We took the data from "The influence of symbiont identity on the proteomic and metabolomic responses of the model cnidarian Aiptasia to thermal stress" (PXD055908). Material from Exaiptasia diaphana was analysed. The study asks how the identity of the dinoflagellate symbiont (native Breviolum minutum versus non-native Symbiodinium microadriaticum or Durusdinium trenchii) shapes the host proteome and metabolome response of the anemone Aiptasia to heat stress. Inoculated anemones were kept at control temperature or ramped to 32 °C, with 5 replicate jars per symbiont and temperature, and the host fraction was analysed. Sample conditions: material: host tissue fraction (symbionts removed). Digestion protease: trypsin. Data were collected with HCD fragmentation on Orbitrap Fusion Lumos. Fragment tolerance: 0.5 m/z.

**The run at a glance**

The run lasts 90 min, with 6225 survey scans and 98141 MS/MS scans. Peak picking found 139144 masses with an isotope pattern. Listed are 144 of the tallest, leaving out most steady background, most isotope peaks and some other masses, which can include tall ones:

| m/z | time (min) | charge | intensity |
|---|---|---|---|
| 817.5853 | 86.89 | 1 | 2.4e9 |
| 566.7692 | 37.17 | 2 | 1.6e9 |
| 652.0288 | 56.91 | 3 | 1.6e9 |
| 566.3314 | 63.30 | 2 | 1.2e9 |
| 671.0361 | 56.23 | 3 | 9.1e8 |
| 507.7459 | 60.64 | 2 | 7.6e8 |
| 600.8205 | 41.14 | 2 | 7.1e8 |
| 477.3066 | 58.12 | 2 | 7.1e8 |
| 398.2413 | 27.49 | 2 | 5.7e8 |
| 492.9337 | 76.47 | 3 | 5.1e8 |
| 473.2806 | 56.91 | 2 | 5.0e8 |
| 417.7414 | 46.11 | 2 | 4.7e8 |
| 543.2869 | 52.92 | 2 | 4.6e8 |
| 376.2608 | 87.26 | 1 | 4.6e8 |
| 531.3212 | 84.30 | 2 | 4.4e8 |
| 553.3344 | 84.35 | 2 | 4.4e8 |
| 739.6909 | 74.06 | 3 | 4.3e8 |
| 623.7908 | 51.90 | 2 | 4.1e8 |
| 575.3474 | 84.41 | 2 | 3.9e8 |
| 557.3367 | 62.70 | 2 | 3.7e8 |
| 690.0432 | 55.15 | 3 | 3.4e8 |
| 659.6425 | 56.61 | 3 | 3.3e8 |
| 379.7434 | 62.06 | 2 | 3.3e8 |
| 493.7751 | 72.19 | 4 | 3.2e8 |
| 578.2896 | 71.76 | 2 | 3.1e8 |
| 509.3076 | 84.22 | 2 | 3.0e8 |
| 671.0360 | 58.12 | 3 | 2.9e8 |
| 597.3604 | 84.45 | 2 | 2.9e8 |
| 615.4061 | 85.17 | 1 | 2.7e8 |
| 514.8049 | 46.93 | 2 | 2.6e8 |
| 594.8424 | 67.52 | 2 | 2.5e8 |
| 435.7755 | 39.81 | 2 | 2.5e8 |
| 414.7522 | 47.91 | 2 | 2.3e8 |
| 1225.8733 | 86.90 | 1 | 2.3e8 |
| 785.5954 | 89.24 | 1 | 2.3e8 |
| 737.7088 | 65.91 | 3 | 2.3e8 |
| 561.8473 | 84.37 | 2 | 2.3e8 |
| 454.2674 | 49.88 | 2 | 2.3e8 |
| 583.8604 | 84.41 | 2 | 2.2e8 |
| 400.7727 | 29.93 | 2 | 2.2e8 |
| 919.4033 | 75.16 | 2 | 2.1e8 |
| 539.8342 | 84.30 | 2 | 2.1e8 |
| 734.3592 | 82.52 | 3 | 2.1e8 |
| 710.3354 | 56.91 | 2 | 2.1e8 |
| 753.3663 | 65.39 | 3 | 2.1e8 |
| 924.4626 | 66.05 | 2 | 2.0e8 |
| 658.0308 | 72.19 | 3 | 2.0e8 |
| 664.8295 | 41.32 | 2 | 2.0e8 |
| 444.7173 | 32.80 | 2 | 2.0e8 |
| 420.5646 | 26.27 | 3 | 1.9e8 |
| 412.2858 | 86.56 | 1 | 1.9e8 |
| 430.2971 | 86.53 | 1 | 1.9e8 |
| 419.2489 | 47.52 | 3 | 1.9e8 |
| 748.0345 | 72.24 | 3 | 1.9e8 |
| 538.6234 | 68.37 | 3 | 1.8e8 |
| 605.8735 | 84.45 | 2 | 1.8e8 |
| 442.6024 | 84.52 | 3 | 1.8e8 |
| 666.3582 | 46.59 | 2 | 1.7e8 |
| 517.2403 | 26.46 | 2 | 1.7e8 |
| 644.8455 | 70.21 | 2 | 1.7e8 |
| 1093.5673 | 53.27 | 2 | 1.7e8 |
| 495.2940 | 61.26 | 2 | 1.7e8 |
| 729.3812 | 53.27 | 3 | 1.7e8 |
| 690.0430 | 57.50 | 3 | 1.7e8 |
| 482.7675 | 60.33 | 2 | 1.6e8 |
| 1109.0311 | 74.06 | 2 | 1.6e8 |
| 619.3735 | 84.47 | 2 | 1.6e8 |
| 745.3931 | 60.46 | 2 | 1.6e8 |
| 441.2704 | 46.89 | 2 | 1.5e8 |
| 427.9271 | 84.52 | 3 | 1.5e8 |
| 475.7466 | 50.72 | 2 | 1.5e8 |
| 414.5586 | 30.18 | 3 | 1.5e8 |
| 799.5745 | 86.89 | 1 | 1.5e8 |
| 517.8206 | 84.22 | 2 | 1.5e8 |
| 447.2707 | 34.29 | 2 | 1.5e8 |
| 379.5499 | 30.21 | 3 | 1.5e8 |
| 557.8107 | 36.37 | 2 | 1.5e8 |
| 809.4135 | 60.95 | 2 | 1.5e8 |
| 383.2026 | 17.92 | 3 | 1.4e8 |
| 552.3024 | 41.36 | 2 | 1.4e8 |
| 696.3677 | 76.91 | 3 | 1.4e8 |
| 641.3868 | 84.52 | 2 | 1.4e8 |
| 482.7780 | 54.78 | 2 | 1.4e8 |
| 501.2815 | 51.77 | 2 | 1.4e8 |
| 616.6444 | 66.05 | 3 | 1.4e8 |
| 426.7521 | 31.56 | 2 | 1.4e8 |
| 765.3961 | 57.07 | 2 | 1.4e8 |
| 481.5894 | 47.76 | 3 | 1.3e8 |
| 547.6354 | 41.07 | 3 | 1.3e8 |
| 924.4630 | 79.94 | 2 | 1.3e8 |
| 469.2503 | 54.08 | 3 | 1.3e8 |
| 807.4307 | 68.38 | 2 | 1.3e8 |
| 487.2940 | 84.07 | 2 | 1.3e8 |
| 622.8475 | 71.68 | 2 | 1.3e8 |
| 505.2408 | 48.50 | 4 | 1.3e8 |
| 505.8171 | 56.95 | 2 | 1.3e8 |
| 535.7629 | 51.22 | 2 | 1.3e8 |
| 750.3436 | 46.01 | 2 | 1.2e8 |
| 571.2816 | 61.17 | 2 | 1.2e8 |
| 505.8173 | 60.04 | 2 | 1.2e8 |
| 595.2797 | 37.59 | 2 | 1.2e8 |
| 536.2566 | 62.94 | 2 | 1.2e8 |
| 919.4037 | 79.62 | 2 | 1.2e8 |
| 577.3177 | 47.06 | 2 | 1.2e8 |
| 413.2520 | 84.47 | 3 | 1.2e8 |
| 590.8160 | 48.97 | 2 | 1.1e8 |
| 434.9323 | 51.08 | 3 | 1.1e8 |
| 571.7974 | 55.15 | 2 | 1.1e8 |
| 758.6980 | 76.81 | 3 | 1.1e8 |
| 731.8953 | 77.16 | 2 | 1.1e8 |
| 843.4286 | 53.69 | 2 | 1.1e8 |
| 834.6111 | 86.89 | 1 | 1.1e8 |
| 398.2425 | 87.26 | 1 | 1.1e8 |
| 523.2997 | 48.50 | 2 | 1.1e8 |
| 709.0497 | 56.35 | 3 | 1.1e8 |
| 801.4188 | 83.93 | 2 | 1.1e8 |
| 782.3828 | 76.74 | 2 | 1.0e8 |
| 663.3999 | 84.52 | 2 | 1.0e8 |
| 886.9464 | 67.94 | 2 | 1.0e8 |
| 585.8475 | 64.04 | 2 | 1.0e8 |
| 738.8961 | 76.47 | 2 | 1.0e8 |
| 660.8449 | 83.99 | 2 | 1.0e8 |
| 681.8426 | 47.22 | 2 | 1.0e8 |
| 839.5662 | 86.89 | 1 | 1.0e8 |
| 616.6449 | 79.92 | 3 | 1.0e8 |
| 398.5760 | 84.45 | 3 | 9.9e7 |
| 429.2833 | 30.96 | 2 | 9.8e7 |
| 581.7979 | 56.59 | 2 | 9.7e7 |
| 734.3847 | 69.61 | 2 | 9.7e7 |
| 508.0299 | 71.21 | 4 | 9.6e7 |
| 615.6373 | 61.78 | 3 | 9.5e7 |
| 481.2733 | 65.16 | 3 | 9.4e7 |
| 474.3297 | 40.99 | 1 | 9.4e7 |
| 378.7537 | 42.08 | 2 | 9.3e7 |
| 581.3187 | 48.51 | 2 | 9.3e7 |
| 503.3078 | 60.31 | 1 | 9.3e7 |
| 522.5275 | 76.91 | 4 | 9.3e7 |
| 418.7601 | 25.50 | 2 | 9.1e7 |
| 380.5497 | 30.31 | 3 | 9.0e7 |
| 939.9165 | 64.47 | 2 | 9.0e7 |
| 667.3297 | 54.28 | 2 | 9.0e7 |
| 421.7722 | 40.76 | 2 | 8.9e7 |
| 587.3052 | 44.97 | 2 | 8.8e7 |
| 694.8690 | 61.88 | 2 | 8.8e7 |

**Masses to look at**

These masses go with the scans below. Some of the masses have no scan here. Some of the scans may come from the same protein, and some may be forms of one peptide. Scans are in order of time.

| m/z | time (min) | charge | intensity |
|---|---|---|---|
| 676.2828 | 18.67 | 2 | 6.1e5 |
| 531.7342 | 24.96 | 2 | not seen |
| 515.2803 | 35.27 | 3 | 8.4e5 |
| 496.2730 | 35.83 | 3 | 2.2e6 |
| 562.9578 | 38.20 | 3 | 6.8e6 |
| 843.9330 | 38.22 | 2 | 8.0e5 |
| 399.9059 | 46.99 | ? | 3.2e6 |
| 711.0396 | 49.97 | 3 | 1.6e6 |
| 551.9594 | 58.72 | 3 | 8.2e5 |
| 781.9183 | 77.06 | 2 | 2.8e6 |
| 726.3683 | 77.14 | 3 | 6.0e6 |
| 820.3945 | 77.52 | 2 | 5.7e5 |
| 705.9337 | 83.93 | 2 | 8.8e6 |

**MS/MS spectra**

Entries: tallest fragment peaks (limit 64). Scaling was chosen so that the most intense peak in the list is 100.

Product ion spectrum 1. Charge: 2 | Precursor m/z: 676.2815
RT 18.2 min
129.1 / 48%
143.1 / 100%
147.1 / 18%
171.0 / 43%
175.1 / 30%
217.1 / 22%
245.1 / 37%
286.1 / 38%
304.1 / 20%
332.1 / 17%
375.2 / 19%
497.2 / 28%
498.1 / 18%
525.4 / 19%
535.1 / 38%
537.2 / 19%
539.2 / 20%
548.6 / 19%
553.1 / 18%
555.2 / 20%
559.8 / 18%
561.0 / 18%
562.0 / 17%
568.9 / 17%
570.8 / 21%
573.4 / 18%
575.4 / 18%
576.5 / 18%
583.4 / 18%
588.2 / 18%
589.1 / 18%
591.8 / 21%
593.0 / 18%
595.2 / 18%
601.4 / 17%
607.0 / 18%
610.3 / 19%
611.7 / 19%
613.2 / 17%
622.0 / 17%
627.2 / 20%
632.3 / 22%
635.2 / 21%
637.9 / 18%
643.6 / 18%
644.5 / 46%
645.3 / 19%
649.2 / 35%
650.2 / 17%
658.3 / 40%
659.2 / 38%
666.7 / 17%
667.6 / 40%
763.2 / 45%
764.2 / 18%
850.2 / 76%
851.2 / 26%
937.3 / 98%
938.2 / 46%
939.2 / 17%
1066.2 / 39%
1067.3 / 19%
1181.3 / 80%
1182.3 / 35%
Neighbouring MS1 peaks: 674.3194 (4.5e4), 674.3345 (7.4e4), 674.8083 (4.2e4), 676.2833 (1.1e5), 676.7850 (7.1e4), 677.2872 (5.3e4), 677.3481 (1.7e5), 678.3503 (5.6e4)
Peptide candidates:
1. GIDESSNNC[Carbamidomethyl]AER - almost certain
Source protein: Uncharacterized protein (A0A913XDE6)
Assignments: a2+ (143.1), b2+ (171.0), y1+ (175.1), b3+ (286.1), y2+ (304.1), y3+ (375.2), y4+ (535.1), y5+ (649.2), y5+ M+1 (650.2), prec-H2O++ (667.6), y6+ (763.2), y6+ M+1 (764.2), y7+ (850.2), y7+ M+1 (851.2), y8+ (937.3), y8+ M+1 (938.2), y9+ (1066.2), y9+ M+1 (1067.3), y10+ (1181.3), y10+ M+1 (1182.3)

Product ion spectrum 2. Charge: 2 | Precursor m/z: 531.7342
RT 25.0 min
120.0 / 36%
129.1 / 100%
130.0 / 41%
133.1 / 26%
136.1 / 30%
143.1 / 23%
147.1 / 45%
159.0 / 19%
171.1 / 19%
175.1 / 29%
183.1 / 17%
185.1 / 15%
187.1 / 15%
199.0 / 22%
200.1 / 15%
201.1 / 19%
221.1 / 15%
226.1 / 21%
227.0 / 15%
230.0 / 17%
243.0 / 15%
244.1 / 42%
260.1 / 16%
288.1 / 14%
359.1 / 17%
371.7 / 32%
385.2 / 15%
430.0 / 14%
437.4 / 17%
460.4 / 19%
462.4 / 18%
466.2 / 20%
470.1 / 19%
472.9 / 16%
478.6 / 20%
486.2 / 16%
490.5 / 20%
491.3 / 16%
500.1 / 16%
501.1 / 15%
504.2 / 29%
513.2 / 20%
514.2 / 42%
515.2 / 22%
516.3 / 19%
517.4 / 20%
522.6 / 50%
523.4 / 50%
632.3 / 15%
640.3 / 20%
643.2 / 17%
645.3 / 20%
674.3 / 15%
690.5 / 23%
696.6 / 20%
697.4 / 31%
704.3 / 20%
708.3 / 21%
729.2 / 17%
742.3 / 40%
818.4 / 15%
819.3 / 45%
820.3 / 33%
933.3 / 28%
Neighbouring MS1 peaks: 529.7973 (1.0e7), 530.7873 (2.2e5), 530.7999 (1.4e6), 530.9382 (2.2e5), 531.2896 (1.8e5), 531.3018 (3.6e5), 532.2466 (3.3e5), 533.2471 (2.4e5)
Peptide candidates:
1. DQDAEDEIK - almost certain
Source protein: Uncharacterized protein (A0A913XDE6)
Assignments: y1-H2O+ (129.1), y1+ (147.1), b2-H2O+ (226.1), b2+ (244.1), y2+ (260.1), b3+ (359.1), b4+ (430.0), y4-H2O+ (486.2), y4+ (504.2), prec-H2O++ (522.6), b6+ (674.3), y6+ (704.3), y7+ (819.3)

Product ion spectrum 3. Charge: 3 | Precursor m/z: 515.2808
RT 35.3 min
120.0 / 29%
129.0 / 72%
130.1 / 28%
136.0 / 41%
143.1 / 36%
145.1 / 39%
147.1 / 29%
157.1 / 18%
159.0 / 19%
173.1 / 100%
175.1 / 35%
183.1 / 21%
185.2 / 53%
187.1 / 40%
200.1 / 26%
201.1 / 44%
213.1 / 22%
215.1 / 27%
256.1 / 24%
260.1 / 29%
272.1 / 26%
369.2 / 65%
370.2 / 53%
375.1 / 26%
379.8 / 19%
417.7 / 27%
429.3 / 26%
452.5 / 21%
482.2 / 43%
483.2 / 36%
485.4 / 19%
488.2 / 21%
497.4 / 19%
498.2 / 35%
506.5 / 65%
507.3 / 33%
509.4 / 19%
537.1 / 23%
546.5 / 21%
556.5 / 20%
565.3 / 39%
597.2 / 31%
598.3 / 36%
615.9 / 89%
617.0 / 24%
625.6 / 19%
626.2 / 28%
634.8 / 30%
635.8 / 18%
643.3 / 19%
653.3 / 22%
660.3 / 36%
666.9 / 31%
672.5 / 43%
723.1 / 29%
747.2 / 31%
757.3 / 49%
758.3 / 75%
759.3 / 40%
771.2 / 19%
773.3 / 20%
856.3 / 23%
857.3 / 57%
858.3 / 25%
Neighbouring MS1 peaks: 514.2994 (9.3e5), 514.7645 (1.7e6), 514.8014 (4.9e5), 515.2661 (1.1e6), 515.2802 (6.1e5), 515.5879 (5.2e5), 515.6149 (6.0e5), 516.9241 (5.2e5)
Peptide candidates:
1. VTITGYQQH[Carbamidomethyl]AQLK - more likely than not
Source protein: Uncharacterized protein (A0A913XKJ7), if the peptide is right
Assignments: y1-H2O+ (129.0), immonium Y (136.0), y1+ (147.1), a2+ (173.1), b2-H2O+ (183.1), b2+ (201.1), y2+ (260.1), prec-H2O+++ (509.4), y8++ (537.1), y9++ (565.3), y10++ (615.9), b11++ (643.3), y5+ (653.3), y11++ (672.5), y12++ (723.1)

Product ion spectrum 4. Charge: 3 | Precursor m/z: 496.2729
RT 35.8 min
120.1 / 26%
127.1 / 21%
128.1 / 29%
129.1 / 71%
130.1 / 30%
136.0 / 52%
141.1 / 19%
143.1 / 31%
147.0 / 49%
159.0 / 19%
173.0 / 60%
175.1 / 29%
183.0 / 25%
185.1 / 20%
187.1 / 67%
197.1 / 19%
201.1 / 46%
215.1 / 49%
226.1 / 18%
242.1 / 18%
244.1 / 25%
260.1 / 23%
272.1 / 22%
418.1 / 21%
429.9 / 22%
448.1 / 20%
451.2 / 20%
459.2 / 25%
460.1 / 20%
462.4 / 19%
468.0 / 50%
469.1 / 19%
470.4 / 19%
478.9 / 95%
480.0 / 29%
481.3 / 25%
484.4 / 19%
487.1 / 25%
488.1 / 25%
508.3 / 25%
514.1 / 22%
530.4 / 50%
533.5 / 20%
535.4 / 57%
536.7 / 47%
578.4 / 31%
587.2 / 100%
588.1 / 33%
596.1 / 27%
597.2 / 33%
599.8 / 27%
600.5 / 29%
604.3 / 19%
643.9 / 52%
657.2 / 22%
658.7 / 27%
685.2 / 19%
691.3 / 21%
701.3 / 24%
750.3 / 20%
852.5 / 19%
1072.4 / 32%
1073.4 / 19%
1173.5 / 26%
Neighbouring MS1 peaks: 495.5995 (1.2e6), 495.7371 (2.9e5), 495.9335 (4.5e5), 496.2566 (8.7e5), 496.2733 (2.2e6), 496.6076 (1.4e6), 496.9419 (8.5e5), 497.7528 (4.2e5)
Peptide candidates:
1. VTITGYQQHAQLK - almost certain
Source protein: Uncharacterized protein (A0A913XKJ7)
Assignments: y1-H2O+ (129.1), immonium Y (136.0), y1+ (147.0), a2+ (173.0), b2-H2O+ (183.0), b2+ (201.1), y2-H2O+ or y6+++ (242.1), y2+ (260.1), y4+ (459.2), y8++ (508.3), y9++ (536.7), y5-H2O+ or y10-H2O++ (578.4), y10++ (587.2), y5+ (596.1), y11++ (643.9), y7+ (852.5), y9+ (1072.4), y9+ M+1 (1073.4), y10+ (1173.5)

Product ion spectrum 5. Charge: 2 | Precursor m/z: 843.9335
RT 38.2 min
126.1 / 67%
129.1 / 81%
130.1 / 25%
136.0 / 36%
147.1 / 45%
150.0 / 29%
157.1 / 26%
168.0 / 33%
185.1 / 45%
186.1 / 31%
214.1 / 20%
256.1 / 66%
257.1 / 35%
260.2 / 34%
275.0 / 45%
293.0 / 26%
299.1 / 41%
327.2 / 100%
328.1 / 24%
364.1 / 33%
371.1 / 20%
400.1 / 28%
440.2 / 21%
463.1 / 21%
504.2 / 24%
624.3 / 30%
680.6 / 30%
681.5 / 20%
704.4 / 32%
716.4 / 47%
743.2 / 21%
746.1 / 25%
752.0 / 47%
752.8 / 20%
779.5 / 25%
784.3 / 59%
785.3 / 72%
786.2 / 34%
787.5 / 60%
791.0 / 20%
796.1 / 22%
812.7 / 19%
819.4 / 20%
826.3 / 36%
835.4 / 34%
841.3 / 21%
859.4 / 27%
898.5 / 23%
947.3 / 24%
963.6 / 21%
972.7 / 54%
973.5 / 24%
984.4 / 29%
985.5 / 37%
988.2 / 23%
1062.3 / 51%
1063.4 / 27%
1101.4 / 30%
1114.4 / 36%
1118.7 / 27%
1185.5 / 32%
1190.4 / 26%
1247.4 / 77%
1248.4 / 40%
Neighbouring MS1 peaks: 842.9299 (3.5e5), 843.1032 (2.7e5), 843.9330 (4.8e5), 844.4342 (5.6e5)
Relative to scan 2, the neutral mass is about 624.40 Da heavier. The peaks in common include that scan's y1+, y2+, y4+, y6+ and y7+.
Peptide candidates:
1. IAAAIGKDQDAEDEIK - almost certain
Source protein: Uncharacterized protein (A0A913XDE6)
Assignments: y1-H2O+ (129.1), y1+ (147.1), a2+ (157.1), b2+ (185.1), b3+ (256.1), y2+ (260.2), a4+ (299.1), b4+ (327.2), y3-H2O+ or b8++ (371.1), b5+ (440.2), y4+ (504.2), y11++ (624.3), y6+ (704.4), y13++ (716.4), y14++ (752.0), y15++ (787.5), y7+ (819.4), y8+ (947.3), y9+ (1062.3), y9+ M+1 (1063.4), y10+ (1190.4), y11+ (1247.4), y11+ M+1 (1248.4)

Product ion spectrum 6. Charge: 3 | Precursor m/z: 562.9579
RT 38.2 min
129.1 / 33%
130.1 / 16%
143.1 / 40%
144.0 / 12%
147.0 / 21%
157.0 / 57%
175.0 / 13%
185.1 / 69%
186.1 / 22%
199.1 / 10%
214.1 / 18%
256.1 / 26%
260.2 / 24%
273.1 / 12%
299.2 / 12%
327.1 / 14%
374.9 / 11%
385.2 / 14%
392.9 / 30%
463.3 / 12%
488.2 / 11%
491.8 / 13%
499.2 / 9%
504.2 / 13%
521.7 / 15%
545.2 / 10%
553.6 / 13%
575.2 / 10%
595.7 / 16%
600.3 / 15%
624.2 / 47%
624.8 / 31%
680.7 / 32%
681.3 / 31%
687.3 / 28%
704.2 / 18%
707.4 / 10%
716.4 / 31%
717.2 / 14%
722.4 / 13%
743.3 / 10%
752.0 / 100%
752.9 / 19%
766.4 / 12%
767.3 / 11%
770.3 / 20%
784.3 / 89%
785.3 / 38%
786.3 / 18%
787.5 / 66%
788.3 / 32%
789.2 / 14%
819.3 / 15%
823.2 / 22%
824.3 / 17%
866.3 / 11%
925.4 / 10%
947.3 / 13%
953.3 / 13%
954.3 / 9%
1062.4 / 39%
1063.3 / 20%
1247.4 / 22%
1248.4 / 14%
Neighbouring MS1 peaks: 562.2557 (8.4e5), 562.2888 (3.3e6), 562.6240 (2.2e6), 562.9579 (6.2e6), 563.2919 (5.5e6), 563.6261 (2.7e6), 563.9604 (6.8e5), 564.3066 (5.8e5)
Same neutral mass as scan 5, at another charge and at about the same time. Shared peaks include that scan's y7+, y8+, y9+, y11+, y11++, y13++, y14++ and y15++.
Peptide candidates:
1. IAAAIGKDQDAEDEIK - almost certain
Source protein: Uncharacterized protein (A0A913XDE6)
Assignments: y1-H2O+ (129.1), y1+ (147.0), a2+ (157.0), b2+ (185.1), b3+ (256.1), y2+ (260.2), b4+ (327.1), y4+ (504.2), y10++ (595.7), y11++ (624.2), y12++ (680.7), y6+ (704.2), y13-H2O++ (707.4), y13++ (716.4), b8-H2O+ (722.4), y14++ (752.0), y15++ (787.5), y7+ (819.3), y8+ (947.3), y9+ (1062.4), y9+ M+1 (1063.3), y11+ (1247.4), y11+ M+1 (1248.4)

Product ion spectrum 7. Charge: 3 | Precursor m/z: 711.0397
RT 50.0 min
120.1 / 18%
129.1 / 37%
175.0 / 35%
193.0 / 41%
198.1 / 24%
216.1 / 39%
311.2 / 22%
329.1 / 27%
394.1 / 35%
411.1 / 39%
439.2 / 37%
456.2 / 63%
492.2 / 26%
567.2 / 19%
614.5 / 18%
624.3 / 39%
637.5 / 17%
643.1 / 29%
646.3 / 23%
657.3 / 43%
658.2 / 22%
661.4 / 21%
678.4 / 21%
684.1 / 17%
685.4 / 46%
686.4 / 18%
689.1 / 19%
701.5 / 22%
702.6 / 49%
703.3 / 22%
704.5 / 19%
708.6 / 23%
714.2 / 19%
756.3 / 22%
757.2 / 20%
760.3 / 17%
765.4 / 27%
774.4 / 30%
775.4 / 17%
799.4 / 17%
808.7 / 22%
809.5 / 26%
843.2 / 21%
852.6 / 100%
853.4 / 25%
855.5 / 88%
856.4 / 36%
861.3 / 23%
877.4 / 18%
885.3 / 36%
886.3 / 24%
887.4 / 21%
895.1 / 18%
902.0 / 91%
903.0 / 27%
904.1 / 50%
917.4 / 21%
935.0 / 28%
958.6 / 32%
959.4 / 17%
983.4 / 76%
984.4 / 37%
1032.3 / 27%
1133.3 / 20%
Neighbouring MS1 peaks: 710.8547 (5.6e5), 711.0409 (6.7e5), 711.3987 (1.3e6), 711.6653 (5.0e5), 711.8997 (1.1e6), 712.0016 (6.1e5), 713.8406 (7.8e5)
Peptide candidates:
1. NTIVSSLSSSD[Carbamidomethyl]PTKPSLGQR - more likely than not
Source protein: Uncharacterized protein (A0A913XDE6), if the peptide is right
Assignments: y1+ (175.0), b2-H2O+ (198.1), b2+ (216.1), b3-H2O+ (311.2), b3+ (329.1), y9++ (492.2), b12-H2O++ (614.5), y6+ (657.3), y6+ M+1 (658.2), y14++ (765.4), y16++ (852.6), b17-H2O++ (877.4), y17++ (902.0), y18++ (958.6), y9+ (983.4), y9+ M+1 (984.4)

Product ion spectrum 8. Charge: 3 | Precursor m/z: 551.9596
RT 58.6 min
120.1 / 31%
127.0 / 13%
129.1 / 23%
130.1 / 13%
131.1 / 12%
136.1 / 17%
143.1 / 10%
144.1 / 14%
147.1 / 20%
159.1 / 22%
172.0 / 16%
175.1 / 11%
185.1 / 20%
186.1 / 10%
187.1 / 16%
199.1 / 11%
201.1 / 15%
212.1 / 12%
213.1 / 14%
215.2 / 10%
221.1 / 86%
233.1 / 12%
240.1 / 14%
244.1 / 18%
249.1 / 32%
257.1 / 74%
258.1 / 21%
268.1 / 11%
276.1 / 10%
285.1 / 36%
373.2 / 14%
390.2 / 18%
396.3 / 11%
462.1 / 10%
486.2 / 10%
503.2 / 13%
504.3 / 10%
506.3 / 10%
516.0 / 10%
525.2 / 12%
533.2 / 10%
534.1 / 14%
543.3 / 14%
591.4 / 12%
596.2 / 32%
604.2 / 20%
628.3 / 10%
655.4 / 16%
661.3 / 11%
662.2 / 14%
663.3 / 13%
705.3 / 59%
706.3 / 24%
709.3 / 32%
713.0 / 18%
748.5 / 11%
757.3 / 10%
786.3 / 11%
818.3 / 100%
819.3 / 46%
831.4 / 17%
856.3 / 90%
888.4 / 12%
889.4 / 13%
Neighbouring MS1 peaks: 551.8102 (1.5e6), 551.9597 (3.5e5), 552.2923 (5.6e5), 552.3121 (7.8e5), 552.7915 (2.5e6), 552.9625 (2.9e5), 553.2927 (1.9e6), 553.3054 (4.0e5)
Peptide candidates:
1. GTADGAFLIQH[Carbamidomethyl]LPEK - more likely than not
Source protein: Uncharacterized protein (A0A913XKJ7), if the peptide is right
Assignments: immonium F (120.1), y1-H2O+ (129.1), y1+ (147.1), b2+ (159.1), b3-H2O+ (212.1), y2+ (276.1), y3+ (373.2), y4+ (486.2), y9++ (591.4), y11++ (655.4), y12++ (713.0), y13++ (748.5)

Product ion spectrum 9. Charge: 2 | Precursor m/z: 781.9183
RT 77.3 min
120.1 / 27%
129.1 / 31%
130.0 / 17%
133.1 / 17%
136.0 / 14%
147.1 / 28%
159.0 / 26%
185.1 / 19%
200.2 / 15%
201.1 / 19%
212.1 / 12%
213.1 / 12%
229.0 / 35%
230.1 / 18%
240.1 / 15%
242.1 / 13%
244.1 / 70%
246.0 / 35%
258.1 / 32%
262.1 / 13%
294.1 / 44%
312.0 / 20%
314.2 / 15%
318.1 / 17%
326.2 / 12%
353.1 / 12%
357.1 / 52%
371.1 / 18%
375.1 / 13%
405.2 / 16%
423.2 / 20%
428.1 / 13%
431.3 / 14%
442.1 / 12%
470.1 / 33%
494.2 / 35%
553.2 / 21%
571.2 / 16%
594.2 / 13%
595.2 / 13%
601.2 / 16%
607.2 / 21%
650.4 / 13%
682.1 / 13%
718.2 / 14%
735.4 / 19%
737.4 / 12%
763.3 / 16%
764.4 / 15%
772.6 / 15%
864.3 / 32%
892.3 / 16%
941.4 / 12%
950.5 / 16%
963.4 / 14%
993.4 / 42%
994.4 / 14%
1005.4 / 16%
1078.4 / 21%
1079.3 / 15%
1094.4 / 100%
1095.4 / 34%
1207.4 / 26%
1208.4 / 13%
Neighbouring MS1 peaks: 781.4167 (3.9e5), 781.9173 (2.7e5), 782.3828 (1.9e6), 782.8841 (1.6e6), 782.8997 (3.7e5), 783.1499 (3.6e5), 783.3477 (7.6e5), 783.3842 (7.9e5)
Peptide candidates:
1. QEIIDGLQAYINGK as its M+1 isotope - highly likely
Source protein: Uncharacterized protein (A0A913XDE6)
Assignments: y1-H2O+ (129.1), immonium Y (136.0), y1+ (147.1), b2-H2O+ (240.1), b2+ (258.1), y3+ (318.1), b3-H2O+ (353.1), b3+ (371.1), y4+ (431.3), a5+ (571.2), y5+ (594.2), prec-H2O++ (772.6), b9-H2O+ (950.5), y9+ (963.4), y10+ (1078.4), y10+ M+1 (1079.3)

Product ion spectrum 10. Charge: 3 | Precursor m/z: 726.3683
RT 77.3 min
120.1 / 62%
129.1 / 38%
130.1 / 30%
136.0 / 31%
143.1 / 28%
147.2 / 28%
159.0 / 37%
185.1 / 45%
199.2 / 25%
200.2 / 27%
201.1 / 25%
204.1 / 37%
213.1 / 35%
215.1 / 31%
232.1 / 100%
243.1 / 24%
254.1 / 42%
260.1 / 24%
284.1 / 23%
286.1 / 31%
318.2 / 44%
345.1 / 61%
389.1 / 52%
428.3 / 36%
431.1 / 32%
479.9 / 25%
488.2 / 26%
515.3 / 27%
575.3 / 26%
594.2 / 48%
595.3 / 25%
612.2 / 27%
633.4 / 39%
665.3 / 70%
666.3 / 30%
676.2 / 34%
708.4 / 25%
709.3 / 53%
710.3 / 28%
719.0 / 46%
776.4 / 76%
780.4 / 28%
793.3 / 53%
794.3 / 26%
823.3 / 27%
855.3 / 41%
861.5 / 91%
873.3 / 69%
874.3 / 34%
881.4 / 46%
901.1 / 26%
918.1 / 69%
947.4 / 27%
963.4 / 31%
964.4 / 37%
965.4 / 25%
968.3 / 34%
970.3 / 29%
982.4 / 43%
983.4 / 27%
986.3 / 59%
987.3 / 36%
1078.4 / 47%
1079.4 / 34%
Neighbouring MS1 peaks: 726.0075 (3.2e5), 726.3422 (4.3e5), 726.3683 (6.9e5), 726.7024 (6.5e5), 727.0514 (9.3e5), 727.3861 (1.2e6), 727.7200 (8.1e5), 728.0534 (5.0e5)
Peptide candidates:
1. ETDNRQEIIDGLQAYINGK - almost certain
Source protein: Uncharacterized protein (A0A913XDE6)
Assignments: immonium Y (136.0), y1+ (147.2), y2+ (204.1), y3+ (318.2), y4+ (431.1), y5+ (594.2), y6+ (665.3), y6+ M+1 (666.3), y13-H2O++ (708.4), y7+ (793.3), y7+ M+1 (794.3), b7-H2O+ (855.3), b7+ (873.3), b7+ M+1 (874.3), y9+ (963.4), b8-H2O+ (968.3), b8+ (986.3), b8+ M+1 (987.3), y10+ (1078.4), y10+ M+1 (1079.4)

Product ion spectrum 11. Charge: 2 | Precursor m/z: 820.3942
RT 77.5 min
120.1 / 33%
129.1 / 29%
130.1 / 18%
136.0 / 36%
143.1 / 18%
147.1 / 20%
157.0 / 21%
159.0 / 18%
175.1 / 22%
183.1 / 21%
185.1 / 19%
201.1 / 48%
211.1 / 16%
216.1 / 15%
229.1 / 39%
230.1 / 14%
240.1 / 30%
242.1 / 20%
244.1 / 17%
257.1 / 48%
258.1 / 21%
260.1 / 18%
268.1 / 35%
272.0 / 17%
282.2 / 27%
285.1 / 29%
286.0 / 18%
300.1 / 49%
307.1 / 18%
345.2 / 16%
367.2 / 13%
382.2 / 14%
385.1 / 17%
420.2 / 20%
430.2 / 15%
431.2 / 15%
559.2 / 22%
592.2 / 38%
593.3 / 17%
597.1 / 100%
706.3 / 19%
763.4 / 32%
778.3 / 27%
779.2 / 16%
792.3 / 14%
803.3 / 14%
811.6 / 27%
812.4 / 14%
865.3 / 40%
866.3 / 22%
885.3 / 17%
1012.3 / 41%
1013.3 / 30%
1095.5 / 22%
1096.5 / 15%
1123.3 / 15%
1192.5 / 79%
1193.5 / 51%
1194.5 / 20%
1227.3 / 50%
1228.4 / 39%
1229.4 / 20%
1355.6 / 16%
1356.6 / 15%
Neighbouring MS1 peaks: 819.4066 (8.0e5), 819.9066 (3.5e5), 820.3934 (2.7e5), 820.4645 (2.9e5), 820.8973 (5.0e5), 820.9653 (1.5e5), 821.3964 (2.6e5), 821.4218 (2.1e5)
Peptide candidates:
1. EVAISQFSWGDLC[Carbamidomethyl]K - almost certain
Source protein: Uncharacterized protein (A0A913XKJ7)
Assignments: immonium F (120.1), y1-H2O+ (129.1), y1+ (147.1), immonium W (159.0), a2+ (201.1), b2-H2O+ (211.1), b2+ (229.1), a3+ (272.0), b3-H2O+ (282.2), b3+ (300.1), y2+ (307.1), a4+ (385.1), y3+ (420.2), y5+ (592.2), y5+ M+1 (593.3), y12++ (706.3), y6+ (778.3), y6+ M+1 (779.2), prec-H2O++ (811.6), y7+ (865.3), y7+ M+1 (866.3), y8+ (1012.3), y8+ M+1 (1013.3), y10+ (1227.3), y10+ M+1 (1228.4)

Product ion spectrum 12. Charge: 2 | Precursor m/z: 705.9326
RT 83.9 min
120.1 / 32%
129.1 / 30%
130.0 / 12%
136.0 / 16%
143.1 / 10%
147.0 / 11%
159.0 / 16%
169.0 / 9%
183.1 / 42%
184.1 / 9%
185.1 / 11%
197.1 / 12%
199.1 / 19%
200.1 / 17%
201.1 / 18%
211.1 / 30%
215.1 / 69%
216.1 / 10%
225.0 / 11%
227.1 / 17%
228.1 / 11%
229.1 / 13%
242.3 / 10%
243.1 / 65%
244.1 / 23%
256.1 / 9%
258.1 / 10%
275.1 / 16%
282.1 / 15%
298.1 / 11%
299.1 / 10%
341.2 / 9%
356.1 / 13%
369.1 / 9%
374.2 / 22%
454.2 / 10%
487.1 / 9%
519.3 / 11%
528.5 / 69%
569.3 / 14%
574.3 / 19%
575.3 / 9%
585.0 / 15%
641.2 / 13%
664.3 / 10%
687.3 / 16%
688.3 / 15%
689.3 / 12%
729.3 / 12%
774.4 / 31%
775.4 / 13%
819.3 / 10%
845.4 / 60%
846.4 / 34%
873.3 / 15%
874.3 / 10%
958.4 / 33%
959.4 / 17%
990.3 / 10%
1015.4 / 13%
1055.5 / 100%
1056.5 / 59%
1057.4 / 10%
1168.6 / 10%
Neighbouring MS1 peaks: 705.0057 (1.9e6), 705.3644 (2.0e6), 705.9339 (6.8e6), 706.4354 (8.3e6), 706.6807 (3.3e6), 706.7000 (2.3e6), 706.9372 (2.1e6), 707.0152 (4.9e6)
Peptide candidates:
1. EILPLASLSIVGAK - almost certain
Source protein: Uncharacterized protein (A0A913XKJ7)
Assignments: y1+ (147.0), y2-NH3+ (201.1), a2+ (215.1), b2-H2O+ (225.0), b2+ (243.1), y3-NH3+ (258.1), y3+ (275.1), b3+ (356.1), y4+ (374.2), y5+ (487.1), y11++ (528.5), y6+ (574.3), y6+ M+1 (575.3), y12++ (585.0), y7+ (687.3), y8+ (774.4), y8+ M+1 (775.4), b8-H2O+ (819.3), y9+ (845.4), y9+ M+1 (846.4), y10+ (958.4), y10+ M+1 (959.4), y11+ (1055.5), y11+ M+1 (1056.5), y12+ (1168.6)

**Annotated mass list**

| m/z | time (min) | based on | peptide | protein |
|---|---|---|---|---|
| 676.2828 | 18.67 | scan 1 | GIDESSNNC[Carbamidomethyl]AER | Uncharacterized protein (A0A913XDE6) |
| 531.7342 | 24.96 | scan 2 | DQDAEDEIK | Uncharacterized protein (A0A913XDE6) |
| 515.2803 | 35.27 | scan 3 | VTITGYQQH[Carbamidomethyl]AQLK (uncertain) | Uncharacterized protein (A0A913XKJ7), if the peptide is right |
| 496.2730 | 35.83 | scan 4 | VTITGYQQHAQLK | Uncharacterized protein (A0A913XKJ7) |
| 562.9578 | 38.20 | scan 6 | IAAAIGKDQDAEDEIK | Uncharacterized protein (A0A913XDE6) |
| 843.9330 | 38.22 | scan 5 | IAAAIGKDQDAEDEIK | Uncharacterized protein (A0A913XDE6) |
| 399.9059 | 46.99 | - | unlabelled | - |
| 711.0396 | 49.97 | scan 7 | NTIVSSLSSSD[Carbamidomethyl]PTKPSLGQR (uncertain) | Uncharacterized protein (A0A913XDE6), if the peptide is right |
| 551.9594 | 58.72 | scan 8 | GTADGAFLIQH[Carbamidomethyl]LPEK (uncertain) | Uncharacterized protein (A0A913XKJ7), if the peptide is right |
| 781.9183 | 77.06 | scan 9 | QEIIDGLQAYINGK as its M+1 isotope | Uncharacterized protein (A0A913XDE6) |
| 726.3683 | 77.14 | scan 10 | ETDNRQEIIDGLQAYINGK | Uncharacterized protein (A0A913XDE6) |
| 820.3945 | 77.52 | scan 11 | EVAISQFSWGDLC[Carbamidomethyl]K | Uncharacterized protein (A0A913XKJ7) |
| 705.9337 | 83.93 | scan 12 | EILPLASLSIVGAK | Uncharacterized protein (A0A913XKJ7) |

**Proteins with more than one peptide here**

- Scans 1, 2, 5, 6, 9 and 10: 5 peptides of Uncharacterized protein (A0A913XDE6). These scans cover residues 426-444, 511-522 and 576-591 of its 683 residues. Scan 7 may belong here too.
- Scans 4, 11 and 12: 3 peptides of Uncharacterized protein (A0A913XKJ7). These scans cover residues 389-415 and 513-526 of its 538 residues. Scans 3 and 8 may belong here too.